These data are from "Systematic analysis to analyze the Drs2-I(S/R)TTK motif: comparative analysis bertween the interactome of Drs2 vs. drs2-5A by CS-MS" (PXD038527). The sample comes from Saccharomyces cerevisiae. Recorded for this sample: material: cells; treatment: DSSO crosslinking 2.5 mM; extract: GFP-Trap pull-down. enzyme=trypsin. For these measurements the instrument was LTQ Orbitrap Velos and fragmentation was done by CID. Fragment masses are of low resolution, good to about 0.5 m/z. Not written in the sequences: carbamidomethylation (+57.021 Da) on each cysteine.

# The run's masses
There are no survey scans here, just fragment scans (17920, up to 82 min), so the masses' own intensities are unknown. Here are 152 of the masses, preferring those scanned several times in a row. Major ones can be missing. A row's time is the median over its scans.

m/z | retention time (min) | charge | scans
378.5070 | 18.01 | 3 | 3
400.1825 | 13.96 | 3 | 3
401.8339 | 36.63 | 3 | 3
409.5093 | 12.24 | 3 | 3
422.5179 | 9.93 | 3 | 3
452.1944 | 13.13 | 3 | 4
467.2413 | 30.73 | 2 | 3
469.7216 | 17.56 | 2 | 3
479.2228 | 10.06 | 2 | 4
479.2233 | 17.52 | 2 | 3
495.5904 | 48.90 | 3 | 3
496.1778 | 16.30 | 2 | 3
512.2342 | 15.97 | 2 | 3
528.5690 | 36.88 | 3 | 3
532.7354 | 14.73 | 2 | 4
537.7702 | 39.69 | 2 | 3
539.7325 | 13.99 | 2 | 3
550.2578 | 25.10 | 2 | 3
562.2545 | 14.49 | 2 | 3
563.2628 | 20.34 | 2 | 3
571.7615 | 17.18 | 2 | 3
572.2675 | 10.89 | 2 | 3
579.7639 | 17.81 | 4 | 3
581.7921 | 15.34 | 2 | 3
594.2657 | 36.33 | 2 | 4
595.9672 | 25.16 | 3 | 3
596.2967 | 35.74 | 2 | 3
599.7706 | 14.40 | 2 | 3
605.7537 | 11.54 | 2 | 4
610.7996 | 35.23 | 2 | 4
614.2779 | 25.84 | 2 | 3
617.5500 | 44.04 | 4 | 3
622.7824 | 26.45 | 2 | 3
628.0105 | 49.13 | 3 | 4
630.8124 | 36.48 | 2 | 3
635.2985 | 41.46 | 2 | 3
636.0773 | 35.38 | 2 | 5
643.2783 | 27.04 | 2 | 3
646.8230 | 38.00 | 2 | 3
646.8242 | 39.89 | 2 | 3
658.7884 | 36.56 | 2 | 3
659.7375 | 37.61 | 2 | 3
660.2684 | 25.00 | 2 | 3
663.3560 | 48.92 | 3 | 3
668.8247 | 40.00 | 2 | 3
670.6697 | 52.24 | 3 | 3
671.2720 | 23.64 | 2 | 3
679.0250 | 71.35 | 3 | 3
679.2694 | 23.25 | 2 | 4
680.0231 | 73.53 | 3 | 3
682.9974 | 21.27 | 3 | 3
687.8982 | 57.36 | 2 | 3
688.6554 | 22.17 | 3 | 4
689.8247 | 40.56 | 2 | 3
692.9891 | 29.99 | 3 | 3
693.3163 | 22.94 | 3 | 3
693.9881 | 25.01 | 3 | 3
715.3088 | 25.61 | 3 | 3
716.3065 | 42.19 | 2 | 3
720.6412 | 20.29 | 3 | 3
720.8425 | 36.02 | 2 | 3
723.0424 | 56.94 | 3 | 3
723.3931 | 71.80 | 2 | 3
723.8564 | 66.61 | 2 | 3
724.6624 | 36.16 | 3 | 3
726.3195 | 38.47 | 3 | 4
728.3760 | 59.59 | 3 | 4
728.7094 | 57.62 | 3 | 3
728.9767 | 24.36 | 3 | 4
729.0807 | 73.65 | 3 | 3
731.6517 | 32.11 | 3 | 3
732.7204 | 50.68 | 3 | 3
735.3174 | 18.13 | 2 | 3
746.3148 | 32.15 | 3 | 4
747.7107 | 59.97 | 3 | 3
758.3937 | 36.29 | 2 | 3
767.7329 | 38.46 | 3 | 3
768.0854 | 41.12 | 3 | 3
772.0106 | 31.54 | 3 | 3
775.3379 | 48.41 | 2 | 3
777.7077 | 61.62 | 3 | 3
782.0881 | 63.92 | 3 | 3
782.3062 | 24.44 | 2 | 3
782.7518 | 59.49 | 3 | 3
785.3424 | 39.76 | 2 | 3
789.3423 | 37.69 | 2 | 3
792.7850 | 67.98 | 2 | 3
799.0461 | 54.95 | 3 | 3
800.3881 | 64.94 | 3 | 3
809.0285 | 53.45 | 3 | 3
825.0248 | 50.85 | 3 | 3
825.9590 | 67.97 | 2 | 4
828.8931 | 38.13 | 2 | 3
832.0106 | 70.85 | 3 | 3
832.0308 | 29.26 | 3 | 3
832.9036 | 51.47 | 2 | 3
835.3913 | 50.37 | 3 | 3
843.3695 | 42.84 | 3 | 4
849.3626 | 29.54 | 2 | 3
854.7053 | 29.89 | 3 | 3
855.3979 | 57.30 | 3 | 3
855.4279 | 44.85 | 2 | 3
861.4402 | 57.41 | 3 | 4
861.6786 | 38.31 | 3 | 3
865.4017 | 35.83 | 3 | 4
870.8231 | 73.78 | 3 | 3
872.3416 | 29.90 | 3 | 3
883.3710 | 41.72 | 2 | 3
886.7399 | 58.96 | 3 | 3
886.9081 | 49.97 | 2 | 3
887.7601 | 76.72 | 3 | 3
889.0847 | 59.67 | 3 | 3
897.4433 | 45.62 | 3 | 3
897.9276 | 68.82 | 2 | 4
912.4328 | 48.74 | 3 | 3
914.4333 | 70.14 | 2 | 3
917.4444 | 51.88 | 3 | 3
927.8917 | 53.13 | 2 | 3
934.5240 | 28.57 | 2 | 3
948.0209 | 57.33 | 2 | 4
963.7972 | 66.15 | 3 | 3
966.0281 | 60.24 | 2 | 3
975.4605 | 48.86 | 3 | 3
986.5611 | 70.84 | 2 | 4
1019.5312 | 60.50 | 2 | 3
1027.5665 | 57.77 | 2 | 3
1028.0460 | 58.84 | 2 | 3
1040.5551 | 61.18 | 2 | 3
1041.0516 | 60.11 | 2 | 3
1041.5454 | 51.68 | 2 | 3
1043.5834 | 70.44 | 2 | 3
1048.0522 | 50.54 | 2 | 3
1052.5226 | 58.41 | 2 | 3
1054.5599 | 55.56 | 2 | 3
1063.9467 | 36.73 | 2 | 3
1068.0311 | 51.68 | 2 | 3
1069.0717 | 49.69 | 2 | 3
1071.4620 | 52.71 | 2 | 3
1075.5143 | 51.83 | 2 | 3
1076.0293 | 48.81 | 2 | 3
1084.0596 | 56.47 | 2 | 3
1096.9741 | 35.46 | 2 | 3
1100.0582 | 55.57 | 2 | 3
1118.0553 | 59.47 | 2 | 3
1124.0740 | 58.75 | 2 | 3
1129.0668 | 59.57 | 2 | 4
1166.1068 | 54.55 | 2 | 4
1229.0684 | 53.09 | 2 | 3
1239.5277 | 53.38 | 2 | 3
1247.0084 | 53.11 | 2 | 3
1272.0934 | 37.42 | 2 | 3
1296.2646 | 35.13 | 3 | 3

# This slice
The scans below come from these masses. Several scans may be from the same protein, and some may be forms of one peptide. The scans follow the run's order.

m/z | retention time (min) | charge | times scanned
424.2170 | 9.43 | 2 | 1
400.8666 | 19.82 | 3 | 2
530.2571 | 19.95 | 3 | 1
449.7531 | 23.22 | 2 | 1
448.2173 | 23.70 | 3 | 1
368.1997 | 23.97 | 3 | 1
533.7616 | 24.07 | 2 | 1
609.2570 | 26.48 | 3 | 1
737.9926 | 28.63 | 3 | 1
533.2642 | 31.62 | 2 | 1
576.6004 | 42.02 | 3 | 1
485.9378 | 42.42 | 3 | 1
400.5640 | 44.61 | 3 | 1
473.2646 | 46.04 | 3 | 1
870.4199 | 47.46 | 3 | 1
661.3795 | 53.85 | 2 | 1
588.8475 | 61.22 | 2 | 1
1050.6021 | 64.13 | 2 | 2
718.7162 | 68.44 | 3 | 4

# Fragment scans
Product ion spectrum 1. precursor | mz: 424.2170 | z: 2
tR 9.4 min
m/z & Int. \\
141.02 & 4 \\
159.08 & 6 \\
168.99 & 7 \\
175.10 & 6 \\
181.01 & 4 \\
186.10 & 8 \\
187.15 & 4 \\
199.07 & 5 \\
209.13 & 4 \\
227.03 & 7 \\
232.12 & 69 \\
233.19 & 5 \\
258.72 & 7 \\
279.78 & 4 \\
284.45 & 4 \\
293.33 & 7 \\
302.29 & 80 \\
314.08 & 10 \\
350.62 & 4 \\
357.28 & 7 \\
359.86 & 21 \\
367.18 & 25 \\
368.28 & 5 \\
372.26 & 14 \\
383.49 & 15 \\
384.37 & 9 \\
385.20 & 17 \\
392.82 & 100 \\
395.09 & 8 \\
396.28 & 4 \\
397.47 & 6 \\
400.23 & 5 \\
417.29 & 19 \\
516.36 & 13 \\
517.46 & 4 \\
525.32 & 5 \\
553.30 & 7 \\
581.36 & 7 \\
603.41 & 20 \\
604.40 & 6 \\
Fragment assignments: 175.10 -> y1+ +R, 603.41 -> y5+, 359.86 -> y6++ +D, 400.23 -> y3-H2O+, 227.03 -> b2-H2O+, 302.29 -> b3+ or y5++, 604.40 -> y5+ isotope
Candidate: EDGKDKR (prob. 45%)
Source protein: Mitochondrial inner membrane m-AAA protease component YTA10 (AFG3, P39925) (or a close relative), if the peptide is right

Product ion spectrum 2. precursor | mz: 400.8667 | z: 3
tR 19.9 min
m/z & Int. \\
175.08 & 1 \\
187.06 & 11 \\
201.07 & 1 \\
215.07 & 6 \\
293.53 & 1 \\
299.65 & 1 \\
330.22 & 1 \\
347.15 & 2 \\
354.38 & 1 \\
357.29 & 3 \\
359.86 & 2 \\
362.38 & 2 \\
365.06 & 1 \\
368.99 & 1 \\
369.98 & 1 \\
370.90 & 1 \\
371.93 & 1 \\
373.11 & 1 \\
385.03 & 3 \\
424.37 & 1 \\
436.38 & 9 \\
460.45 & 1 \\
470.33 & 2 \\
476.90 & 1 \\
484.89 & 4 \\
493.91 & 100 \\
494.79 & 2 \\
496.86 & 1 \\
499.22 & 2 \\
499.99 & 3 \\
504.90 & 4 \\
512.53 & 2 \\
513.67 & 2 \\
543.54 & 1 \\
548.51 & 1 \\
Fragment assignments: 357.29 -> y6++, 436.38 -> y8++ +SA, 493.91 -> y9++ +D, 215.07 -> b2+ +DV, 484.89 -> y9-H2O++, 187.06 -> a2+
Candidate: DVDSAPRPSEK (prob. 99%)
Source protein: Trafficking protein particle complex III-specific subunit 85 (TRS85, P46944)

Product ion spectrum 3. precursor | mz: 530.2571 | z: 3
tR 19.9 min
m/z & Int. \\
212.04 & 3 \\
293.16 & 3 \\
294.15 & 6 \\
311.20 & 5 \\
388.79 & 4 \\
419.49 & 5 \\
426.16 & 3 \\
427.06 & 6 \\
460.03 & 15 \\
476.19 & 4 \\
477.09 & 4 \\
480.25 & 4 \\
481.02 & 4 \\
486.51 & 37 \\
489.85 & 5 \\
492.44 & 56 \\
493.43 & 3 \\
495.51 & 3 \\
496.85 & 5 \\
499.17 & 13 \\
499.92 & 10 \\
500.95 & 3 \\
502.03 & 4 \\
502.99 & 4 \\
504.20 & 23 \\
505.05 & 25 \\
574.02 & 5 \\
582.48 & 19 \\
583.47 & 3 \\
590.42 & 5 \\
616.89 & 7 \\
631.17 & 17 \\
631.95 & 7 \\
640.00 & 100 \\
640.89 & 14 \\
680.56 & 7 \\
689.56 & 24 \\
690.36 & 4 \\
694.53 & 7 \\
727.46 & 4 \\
Fragment assignments: 476.19 -> y4+, 590.42 -> y5+ +N, 727.46 -> y6+ +H, 496.85 -> y8++ +HQ, 582.48 -> y10++ +GN, 640.00 -> y11++ +N(+0.98), 689.56 -> y12++ +V, 460.03 -> y12+++, 492.44 -> y13+++ +P, 212.04 -> b2+ +NP, 311.20 -> b3+ +V, 426.16 -> b4+ +N(+0.98), 486.51 -> y13-H2O+++, 293.16 -> b3-H2O+, 294.15 -> b3-NH3+, 631.17 -> y11-H2O++ or y11-NH3++
Candidate: NPVN(+0.98)GNHQHNSLTR (prob. 95%)
Source protein: Trafficking protein particle complex III-specific subunit 85 (TRS85, P46944)

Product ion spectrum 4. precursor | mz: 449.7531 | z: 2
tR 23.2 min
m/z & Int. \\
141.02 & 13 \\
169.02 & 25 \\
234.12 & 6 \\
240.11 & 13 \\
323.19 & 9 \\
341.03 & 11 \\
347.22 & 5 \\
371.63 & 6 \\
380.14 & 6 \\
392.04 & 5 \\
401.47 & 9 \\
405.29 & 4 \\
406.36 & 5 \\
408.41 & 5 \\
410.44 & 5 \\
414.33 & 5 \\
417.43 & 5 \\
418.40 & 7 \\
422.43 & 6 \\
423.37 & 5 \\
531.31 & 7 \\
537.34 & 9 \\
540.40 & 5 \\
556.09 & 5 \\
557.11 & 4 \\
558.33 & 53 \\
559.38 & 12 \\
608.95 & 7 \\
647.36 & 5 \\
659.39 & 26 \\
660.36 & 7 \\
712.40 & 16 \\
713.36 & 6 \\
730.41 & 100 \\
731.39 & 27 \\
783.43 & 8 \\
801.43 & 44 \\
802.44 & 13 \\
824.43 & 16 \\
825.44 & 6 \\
Fragment assignments: 234.12 -> y2+ +SK, 347.22 -> y3+ +L, 558.33 -> y5+ +PN, 659.39 -> y6+ +T, 730.41 -> y7+ +A, 801.43 -> y8+ +A, 401.47 -> y8++, 169.02 -> b2+ +PA, 240.11 -> b3+ +A, 341.03 -> b4+ +T, 540.40 -> y5-H2O+, 712.40 -> y7-H2O+, 783.43 -> y8-H2O+, 323.19 -> b4-H2O+, 647.36 -> b7-H2O+, 141.02 -> a2+, 559.38 -> y5+ isotope, 660.36 -> y6+ isotope, 731.39 -> y7+ isotope, 802.44 -> y8+ isotope
Candidate: PAATPNLSK (prob. 90%)

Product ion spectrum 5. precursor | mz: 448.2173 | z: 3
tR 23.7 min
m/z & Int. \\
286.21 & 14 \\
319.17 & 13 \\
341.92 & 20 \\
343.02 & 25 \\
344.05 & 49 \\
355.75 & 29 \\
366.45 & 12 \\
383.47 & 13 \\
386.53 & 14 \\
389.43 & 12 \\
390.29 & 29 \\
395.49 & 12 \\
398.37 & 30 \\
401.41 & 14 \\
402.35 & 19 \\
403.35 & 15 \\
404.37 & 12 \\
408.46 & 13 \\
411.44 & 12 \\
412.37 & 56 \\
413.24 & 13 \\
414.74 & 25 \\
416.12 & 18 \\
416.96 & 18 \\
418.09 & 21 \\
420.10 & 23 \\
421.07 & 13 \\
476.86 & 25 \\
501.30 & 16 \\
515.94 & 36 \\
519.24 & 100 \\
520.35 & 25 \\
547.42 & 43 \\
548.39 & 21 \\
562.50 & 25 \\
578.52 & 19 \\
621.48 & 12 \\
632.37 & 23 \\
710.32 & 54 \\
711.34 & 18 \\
Fragment assignments: 519.24 -> y4+, 632.37 -> y5+ +I, 398.37 -> y6++ +Y, 710.32 -> b5+, 355.75 -> b5++, 412.37 -> b6++ +I, 476.86 -> b7++ +E, 286.21 -> y2-NH3+, 501.30 -> y4-H2O+, 390.29 -> y3+ or a3+, 711.34 -> b5+ isotope
Candidate: RTCEYIESQR as its M+1 isotope (prob. 90%)
Source protein: Vacuolar protein sorting-associated protein 35 (VPS35, P34110)

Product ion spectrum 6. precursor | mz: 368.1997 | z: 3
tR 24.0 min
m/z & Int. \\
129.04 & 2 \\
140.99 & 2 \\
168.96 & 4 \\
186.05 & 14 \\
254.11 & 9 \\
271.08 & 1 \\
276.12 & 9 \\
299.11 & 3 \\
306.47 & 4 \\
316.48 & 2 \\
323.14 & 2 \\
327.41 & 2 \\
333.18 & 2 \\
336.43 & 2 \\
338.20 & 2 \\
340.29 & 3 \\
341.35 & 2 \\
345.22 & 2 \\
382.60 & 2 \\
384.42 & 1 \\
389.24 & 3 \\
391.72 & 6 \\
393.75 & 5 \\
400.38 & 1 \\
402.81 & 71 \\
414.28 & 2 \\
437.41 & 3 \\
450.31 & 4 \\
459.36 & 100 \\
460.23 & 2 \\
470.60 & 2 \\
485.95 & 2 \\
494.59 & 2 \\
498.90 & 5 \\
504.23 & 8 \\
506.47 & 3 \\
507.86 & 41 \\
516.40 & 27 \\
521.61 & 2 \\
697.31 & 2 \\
Fragment assignments: 276.12 -> y2+ +TR, 389.24 -> y3+ +I, 504.23 -> y4+ +D, 402.81 -> y7++ +N(+0.98)GK, 459.36 -> y8++ +I, 516.40 -> y9++ +N, 186.05 -> b2+ +AN, 299.11 -> b3+ +I, 393.75 -> y7-H2O++, 450.31 -> y8-H2O++, 168.96 -> b2-NH3+, 697.31 -> b7-NH3+
Candidate: ANIN(+0.98)GKDITR (prob. 98%)
Source protein: NADH-cytochrome b5 reductase 1 (CBR1, P38626)

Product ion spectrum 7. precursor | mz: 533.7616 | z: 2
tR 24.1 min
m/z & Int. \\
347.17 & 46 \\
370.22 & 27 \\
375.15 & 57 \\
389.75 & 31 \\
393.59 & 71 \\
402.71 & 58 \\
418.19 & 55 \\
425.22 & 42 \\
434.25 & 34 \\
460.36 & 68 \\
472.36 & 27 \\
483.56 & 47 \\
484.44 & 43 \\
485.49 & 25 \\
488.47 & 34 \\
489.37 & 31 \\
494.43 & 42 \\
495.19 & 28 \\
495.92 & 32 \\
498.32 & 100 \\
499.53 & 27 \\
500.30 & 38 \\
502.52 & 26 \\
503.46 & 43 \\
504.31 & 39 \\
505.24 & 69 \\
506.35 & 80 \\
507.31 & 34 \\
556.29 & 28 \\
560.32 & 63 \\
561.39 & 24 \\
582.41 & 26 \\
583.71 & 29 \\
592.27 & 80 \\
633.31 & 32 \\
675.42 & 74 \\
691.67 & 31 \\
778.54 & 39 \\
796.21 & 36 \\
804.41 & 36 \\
Fragment assignments: 375.15 -> y3+ +SIR, 503.46 -> y4+ +K, 560.32 -> y5+ +G, 675.42 -> y6+ +D, 804.41 -> y7+ +E, 402.71 -> y7++, 460.36 -> y8++ +D, 561.39 -> y5+ isotope
Candidate: FDEDGKSIR (prob. 99%)
Source protein: Increased sodium tolerance protein 2 (IST2, P38250)

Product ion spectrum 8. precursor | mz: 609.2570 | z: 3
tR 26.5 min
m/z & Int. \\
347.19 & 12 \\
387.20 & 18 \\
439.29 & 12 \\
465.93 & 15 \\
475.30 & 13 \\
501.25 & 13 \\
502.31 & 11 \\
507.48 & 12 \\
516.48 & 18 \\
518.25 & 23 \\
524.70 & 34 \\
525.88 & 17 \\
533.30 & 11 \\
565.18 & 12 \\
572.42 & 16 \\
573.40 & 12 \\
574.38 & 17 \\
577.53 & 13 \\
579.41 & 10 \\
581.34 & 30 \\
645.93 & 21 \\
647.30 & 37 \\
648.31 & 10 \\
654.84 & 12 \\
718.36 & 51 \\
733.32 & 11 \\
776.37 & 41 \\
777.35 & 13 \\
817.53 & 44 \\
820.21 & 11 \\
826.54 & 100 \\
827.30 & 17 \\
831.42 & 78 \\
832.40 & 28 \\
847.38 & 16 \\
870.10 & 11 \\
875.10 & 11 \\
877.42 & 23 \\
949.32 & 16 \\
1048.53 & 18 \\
Fragment assignments: 518.25 -> y4+, 647.30 -> y5+ +E, 776.37 -> y6+ +E, 877.42 -> y7+ +T, 439.29 -> y7++, 826.54 -> y14++, 870.10 -> y15++ +S, 820.21 -> b8+, 949.32 -> b9+ +E, 654.84 -> b12++ +TEE, 387.20 -> y3-H2O+, 501.25 -> y4-NH3+, 817.53 -> y14-H2O++, 581.34 -> b11-H2O++, 645.93 -> b12-H2O++, 831.42 -> b15-H2O++, 475.30 -> b5+ or b9++, 648.31 -> y5+ isotope, 777.35 -> y6+ isotope
Candidate: SSGSRDDDETEELEEK (prob. 99%)
Source protein: Uncharacterized membrane protein TOS7 (TOS7, Q08157)

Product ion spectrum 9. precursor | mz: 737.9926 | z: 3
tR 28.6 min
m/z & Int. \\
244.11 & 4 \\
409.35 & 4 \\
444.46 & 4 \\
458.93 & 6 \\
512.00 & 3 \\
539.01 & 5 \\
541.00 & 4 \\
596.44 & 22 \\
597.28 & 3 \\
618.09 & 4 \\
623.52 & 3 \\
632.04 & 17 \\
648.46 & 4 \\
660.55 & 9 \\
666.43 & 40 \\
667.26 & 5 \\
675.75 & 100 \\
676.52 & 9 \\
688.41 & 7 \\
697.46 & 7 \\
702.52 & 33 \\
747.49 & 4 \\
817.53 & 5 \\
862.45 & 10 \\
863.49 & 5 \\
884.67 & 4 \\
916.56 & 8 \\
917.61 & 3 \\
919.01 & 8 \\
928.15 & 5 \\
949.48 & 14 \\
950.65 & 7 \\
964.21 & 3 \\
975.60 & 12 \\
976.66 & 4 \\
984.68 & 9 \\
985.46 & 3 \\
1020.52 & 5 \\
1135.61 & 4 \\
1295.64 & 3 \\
Fragment assignments: 244.11 -> y2+ +PK, 444.46 -> y4+ +SI, 660.55 -> y6+ +TD, 747.49 -> y7+ +S, 862.45 -> y8+ +D, 949.48 -> y9+ +S, 1020.52 -> y10+ +A, 1135.61 -> y11+ +D, 1295.64 -> y12+ +C, 648.46 -> y12++, 964.21 -> y17++, 688.41 -> b6+, 817.53 -> b7+ +E, 409.35 -> b7++, 916.56 -> b8+ +V, 458.93 -> b8++, 539.01 -> b9++ +C, 596.44 -> b10++ +D, 632.04 -> b11++ +A, 675.75 -> b12++ +S, 884.67 -> b16++, 928.15 -> b17++ +S, 984.68 -> b18++ +I, 666.43 -> b12-H2O++, 919.01 -> b17-H2O++, 975.60 -> b18-H2O++, 863.49 -> y8+ isotope, 917.61 -> b8+ isotope, 950.65 -> y9+ isotope
Candidate: VGQHEHEVCDASDSTDSIPK as its M+1 isotope (prob. 99%)
Source protein: Trafficking protein particle complex III-specific subunit 85 (TRS85, P46944)

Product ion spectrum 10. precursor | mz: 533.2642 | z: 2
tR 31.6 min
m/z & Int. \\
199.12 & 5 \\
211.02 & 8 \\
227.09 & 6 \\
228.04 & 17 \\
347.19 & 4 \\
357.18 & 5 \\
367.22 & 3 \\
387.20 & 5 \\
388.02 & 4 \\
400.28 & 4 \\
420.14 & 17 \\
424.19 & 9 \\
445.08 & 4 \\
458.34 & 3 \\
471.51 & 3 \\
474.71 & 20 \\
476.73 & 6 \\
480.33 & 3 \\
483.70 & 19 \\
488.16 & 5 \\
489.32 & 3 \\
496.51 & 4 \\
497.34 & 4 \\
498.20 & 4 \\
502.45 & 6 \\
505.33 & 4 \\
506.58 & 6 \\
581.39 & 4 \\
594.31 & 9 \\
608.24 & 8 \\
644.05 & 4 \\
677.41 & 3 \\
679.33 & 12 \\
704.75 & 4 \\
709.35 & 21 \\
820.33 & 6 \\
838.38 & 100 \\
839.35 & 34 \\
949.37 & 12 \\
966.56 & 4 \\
Fragment assignments: 367.22 -> y3+ +GYK, 424.19 -> y4+ +G, 594.31 -> y6+ +GL, 709.35 -> y7+ +D, 838.38 -> y8+ +E, 420.14 -> y8++, 966.56 -> y9+ +Q, 483.70 -> y9++, 228.04 -> b2+ +VQ, 357.18 -> b3+ +E, 820.33 -> y8-H2O+, 949.37 -> y9-NH3+, 474.71 -> y9-H2O++, 211.02 -> b2-NH3+, 839.35 -> y8+ isotope
Candidate: VQEDGLGGYK (prob. 99%)
Source protein: Protein SKG6 (SKG6, P32900)

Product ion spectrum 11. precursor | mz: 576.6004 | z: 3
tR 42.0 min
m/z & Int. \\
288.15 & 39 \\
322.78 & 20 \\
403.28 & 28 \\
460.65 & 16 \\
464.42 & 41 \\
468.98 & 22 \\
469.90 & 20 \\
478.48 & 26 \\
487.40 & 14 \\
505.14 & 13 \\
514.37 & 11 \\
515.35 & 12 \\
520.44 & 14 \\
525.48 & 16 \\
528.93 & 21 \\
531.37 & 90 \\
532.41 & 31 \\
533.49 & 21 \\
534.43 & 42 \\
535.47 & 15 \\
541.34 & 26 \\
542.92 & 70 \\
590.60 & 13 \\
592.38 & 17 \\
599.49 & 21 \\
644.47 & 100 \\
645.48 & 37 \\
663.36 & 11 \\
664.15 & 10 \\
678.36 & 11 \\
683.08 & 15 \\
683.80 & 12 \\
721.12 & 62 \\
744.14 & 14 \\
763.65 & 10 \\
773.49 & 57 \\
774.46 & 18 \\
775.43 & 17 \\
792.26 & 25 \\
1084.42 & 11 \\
Fragment assignments: 288.15 -> y2+ +IR, 403.28 -> y3+ +D, 531.37 -> y4+ +Q, 644.47 -> y5+ +L, 322.78 -> y5++, 773.49 -> y6+ +E, 468.98 -> y7++ +Y, 678.36 -> b6+, 792.26 -> b7+ +N, 478.48 -> b8++ +Y, 1084.42 -> b9+ +E, 542.92 -> b9++, 599.49 -> b10++ +L, 663.36 -> b11++ +Q, 721.12 -> b12++ +D, 514.37 -> y4-NH3+, 532.41 -> y4+ isotope, 645.48 -> y5+ isotope, 774.46 -> y6+ isotope
Candidate: FGKDDDNYELQDIR (prob. 99%)
Source protein: Protein SKG6 (SKG6, P32900)

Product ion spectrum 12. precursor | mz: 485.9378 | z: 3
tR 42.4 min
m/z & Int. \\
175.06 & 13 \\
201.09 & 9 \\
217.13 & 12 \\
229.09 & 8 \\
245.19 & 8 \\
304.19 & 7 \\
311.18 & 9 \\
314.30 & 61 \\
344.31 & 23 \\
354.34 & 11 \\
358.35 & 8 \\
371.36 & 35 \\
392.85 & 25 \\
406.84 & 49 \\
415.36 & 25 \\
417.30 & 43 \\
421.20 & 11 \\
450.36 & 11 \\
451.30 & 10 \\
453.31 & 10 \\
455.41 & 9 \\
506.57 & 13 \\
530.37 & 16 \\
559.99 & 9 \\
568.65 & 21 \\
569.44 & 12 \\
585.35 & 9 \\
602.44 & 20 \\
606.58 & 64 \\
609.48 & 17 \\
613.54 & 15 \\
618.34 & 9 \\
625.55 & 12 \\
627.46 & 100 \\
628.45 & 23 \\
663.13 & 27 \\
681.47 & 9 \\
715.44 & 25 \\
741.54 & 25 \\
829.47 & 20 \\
Fragment assignments: 175.06 -> y1+ +R, 304.19 -> y2+ +E, 417.30 -> y3+ +I, 530.37 -> y4+ +L, 627.46 -> y5+ +P, 314.30 -> y5++, 741.54 -> y6+ +N, 371.36 -> y6++, 606.58 -> y10++, 663.13 -> y11++ +I, 245.19 -> b2+ +MI, 602.44 -> b5+ +KND, 715.44 -> b6+ +I, 358.35 -> b6++, 829.47 -> b7+ +N, 415.36 -> b7++, 585.35 -> b5-NH3+, 217.13 -> a2+, 628.45 -> y5+ isotope
Candidate: MIKNDINPLIER (prob. 99%)
Source protein: Trafficking protein particle complex III-specific subunit 85 (TRS85, P46944)

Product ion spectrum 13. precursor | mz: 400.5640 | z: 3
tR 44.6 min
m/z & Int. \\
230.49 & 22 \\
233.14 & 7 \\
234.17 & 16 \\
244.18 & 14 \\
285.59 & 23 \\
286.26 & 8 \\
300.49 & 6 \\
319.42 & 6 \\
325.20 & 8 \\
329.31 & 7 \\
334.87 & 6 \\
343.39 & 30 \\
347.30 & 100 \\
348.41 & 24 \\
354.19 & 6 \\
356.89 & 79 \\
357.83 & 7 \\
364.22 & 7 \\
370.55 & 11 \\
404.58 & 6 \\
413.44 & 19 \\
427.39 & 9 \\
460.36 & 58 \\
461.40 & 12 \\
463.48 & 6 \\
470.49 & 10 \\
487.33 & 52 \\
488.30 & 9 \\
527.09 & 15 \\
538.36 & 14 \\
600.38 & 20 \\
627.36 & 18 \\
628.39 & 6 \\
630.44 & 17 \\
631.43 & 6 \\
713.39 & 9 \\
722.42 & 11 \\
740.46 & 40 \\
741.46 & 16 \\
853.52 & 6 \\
Fragment assignments: 234.17 -> y2+ +SK, 347.30 -> y3+ +L, 460.36 -> y4+ +I, 630.44 -> y6+ +GL, 470.49 -> y9++ +HGN(+0.98), 527.09 -> y10++ +L, 285.59 -> b5++, 627.36 -> b6+ +G, 740.46 -> b7+ +L, 370.55 -> b7++, 853.52 -> b8+ +I, 427.39 -> b8++, 329.31 -> y3-H2O+, 722.42 -> b7-H2O+, 233.14 -> a2+, 461.40 -> y4+ isotope, 628.39 -> b6+ isotope, 631.43 -> y6+ isotope, 741.46 -> b7+ isotope
Candidate: FLHGN(+0.98)GLILSK (prob. 90%)
Source protein: Trafficking protein particle complex III-specific subunit 85 (TRS85, P46944)

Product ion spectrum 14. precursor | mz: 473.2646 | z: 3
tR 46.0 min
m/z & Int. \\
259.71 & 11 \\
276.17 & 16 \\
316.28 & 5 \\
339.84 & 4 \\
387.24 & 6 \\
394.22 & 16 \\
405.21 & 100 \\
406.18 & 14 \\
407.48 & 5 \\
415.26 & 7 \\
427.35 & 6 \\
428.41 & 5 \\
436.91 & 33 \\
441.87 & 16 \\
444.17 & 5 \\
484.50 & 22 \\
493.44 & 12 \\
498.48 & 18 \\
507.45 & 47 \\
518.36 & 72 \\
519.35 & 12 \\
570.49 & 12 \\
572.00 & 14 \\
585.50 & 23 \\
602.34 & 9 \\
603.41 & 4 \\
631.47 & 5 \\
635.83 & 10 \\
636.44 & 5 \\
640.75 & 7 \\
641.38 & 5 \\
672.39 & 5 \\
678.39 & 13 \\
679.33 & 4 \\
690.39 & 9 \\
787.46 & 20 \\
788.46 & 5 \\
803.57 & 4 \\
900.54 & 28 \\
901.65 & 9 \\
Fragment assignments: 276.17 -> y2+ +TR, 518.36 -> y4+ +IE, 259.71 -> y4++, 631.47 -> y5+ +L, 316.28 -> y5++, 803.57 -> y7+ +GD, 585.50 -> y10++ +RPL, 635.83 -> y11++ +T, 672.39 -> b6+, 787.46 -> b7+ +D, 394.22 -> b7++, 900.54 -> b8+ +L, 572.00 -> b10++ +IE, 441.87 -> b8-H2O++, 405.21 -> y3+ or b3+, 498.48 -> b9-H2O++ or y9-H2O++, 507.45 -> y9++ or b9++, 519.35 -> y4+ isotope, 788.46 -> b7+ isotope, 901.65 -> b8+ isotope
Candidate: FTRPLGDLIETR (prob. 99%)
Source protein: Trafficking protein particle complex III-specific subunit 85 (TRS85, P46944)

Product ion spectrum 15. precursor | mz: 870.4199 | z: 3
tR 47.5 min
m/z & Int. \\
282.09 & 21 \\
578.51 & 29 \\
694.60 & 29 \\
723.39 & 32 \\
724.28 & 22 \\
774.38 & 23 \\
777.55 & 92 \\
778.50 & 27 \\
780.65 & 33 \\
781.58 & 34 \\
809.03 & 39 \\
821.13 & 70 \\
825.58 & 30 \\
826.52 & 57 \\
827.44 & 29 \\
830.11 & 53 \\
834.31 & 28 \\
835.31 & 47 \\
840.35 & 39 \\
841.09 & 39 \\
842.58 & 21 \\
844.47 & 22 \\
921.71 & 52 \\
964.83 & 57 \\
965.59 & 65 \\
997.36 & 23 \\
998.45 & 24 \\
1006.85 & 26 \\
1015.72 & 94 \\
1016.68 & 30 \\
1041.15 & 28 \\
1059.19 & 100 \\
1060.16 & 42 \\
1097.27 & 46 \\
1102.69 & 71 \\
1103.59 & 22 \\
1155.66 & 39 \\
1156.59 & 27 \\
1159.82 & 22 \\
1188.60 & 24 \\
Fragment assignments: 578.51 -> y5+, 1155.66 -> y10+, 777.55 -> y14++, 821.13 -> y15++ +S, 1015.72 -> y19++, 1059.19 -> y20++ +S, 1102.69 -> y21++ +S, 1159.82 -> y22++ +N, 1006.85 -> y19-H2O++, 921.71 -> y8+ or y17++, 1156.59 -> y10+ isotope
Candidate: YAGNSSTSNSSPLTSPHELTVQFGK (prob. 90%)
Source protein: Vacuolar protein sorting-associated protein 52 (VPS52, P39904)

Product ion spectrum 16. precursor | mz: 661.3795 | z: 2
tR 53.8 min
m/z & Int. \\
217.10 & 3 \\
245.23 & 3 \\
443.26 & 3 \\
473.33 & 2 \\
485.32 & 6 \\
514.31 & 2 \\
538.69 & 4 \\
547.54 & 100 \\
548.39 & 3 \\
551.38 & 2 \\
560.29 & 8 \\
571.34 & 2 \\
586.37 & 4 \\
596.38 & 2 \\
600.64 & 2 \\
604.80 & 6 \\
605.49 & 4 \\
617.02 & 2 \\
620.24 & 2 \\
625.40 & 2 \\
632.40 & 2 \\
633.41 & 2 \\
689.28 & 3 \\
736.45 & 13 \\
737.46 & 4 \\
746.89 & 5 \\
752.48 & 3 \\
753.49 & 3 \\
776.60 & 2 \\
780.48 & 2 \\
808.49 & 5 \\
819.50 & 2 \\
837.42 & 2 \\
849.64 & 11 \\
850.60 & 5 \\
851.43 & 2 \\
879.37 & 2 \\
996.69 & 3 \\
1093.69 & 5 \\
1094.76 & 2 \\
Fragment assignments: 736.45 -> y6+, 849.64 -> y7+ +I, 996.69 -> y8+ +F, 1093.69 -> y9+ +P, 547.54 -> y9++, 604.80 -> y10++ +D, 473.33 -> b4+, 586.37 -> b5+ +I, 485.32 -> y4-NH3+, 632.40 -> y5-NH3+, 737.46 -> y6+ isotope, 850.60 -> y7+ isotope, 1094.76 -> y9+ isotope
Candidate: IDPFISFNLKK (prob. 99%)
Source protein: Membrane protein PTM1 (PTM1, P32857)

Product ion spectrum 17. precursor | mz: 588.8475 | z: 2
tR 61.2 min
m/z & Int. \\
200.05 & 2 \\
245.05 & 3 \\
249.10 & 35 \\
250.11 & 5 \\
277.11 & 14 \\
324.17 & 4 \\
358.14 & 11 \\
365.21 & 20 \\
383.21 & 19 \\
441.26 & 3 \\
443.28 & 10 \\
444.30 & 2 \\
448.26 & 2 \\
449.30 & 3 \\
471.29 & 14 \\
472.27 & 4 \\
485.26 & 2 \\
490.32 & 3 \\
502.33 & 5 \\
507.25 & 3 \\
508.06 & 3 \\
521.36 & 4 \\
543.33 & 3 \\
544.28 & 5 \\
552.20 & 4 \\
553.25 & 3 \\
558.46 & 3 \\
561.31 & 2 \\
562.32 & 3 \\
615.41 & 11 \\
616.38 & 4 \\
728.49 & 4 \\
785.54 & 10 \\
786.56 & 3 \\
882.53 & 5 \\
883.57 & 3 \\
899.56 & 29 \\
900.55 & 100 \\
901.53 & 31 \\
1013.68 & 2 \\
Fragment assignments: 502.33 -> y4+, 615.41 -> y5+ +I, 728.49 -> y6+ +L, 365.21 -> y6++, 785.54 -> y7+ +G, 900.55 -> y8+ +N(+0.98), 277.11 -> b2+ +YI, 449.30 -> b4+ +N(+0.98)G, 562.32 -> b5+ +L, 485.26 -> y4-NH3+, 882.53 -> y8-H2O+, 544.28 -> b5-H2O+, 899.56 -> b8-H2O+, 249.10 -> a2+, 616.38 -> y5+ isotope, 786.56 -> y7+ isotope, 901.53 -> y8+ isotope
Candidate: YIN(+0.98)GLIELIK (prob. 99%)
Source protein: Vacuolar protein sorting-associated protein 35 (VPS35, P34110)

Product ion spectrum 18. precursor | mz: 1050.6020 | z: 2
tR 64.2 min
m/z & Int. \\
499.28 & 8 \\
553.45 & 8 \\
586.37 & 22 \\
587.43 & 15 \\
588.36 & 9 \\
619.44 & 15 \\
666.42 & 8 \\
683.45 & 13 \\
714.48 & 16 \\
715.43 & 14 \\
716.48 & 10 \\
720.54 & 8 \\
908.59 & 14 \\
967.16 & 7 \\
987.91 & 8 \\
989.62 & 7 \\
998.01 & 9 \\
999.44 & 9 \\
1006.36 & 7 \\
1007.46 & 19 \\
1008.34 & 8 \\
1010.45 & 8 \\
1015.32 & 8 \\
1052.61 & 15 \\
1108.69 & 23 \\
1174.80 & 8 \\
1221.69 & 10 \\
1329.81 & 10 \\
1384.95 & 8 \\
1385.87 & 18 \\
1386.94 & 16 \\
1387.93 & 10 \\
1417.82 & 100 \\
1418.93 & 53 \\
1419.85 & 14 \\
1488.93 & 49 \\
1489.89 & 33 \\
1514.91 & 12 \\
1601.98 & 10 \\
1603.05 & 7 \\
Fragment assignments: 619.44 -> y5+, 720.54 -> y6+ +T, 908.59 -> y8+ +TS, 1007.46 -> y9+ +V, 1108.69 -> y10+ +T, 1221.69 -> y11+ +I, 1417.82 -> y13+ +PV, 1488.93 -> y14+ +A, 1601.98 -> y15+ +I, 499.28 -> b5+, 683.45 -> b7+ +IA, 989.62 -> y9-H2O+, 666.42 -> b7-NH3+, 1174.80 -> b12-H2O+, 1008.34 -> y9+ isotope, 1418.93 -> y13+ isotope, 1489.89 -> y14+ isotope, 1603.05 -> y15+ isotope
Candidate: IISNAIAPVITVTSTPLFDK (prob. 90%)
Source protein: Trafficking protein particle complex III-specific subunit 85 (TRS85, P46944)

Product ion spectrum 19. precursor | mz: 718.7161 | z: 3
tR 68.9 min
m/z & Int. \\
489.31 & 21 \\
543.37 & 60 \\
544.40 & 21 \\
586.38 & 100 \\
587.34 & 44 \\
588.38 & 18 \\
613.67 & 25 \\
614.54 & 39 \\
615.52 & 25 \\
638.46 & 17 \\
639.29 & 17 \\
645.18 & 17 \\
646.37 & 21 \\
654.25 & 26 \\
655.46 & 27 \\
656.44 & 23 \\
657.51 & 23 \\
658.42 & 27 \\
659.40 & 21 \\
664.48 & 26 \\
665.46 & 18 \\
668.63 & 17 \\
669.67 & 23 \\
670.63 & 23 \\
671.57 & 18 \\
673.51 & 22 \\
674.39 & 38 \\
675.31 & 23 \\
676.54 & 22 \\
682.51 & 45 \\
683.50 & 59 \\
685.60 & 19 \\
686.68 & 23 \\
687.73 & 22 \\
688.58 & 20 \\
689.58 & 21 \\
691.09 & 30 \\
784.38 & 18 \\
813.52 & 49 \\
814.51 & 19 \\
Fragment assignments: none
Candidate: unassigned

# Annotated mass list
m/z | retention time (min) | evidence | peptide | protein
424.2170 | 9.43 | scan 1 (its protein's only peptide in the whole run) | EDGKDKR (only a guess) | AFG3 (or a close relative), if the peptide is right (rests on one peptide)
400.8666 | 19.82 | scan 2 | DVDSAPRPSEK | TRS85
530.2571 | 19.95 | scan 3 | NPVN(+0.98)GNHQHNSLTR | TRS85
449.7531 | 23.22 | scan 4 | PAATPNLSK | -
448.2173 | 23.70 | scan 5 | RTCEYIESQR as its M+1 isotope | VPS35
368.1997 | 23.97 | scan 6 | ANIN(+0.98)GKDITR | CBR1
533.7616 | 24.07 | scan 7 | FDEDGKSIR | IST2
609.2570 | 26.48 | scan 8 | SSGSRDDDETEELEEK | TOS7
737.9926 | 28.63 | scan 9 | VGQHEHEVCDASDSTDSIPK as its M+1 isotope | TRS85
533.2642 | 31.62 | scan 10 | VQEDGLGGYK | SKG6
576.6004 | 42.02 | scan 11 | FGKDDDNYELQDIR | SKG6
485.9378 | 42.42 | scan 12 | MIKNDINPLIER | TRS85
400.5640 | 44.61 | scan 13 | FLHGN(+0.98)GLILSK | TRS85
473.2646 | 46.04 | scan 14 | FTRPLGDLIETR | TRS85
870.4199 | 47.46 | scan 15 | YAGNSSTSNSSPLTSPHELTVQFGK | VPS52
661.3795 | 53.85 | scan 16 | IDPFISFNLKK | PTM1
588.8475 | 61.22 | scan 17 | YIN(+0.98)GLIELIK | VPS35
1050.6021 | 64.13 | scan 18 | IISNAIAPVITVTSTPLFDK | TRS85
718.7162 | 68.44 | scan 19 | unknown | -

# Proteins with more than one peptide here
- Scans 2, 3, 9, 12, 13, 14 and 18: 7 peptides of Trafficking protein particle complex III-specific subunit 85 (TRS85, P46944). These scans cover residues 30-49, 82-101, 135-146, 387-400, 474-485, 658-668 and 677-687 of its 698 residues.
- Scans 5 and 17: 2 peptides of Vacuolar protein sorting-associated protein 35 (VPS35, P34110). These scans cover residues 818-827 and 924-933 of its 944 residues.
- Scans 10 and 11: 2 peptides of Protein SKG6 (SKG6, P32900). These scans cover residues 201-210 and 320-333 of its 734 residues.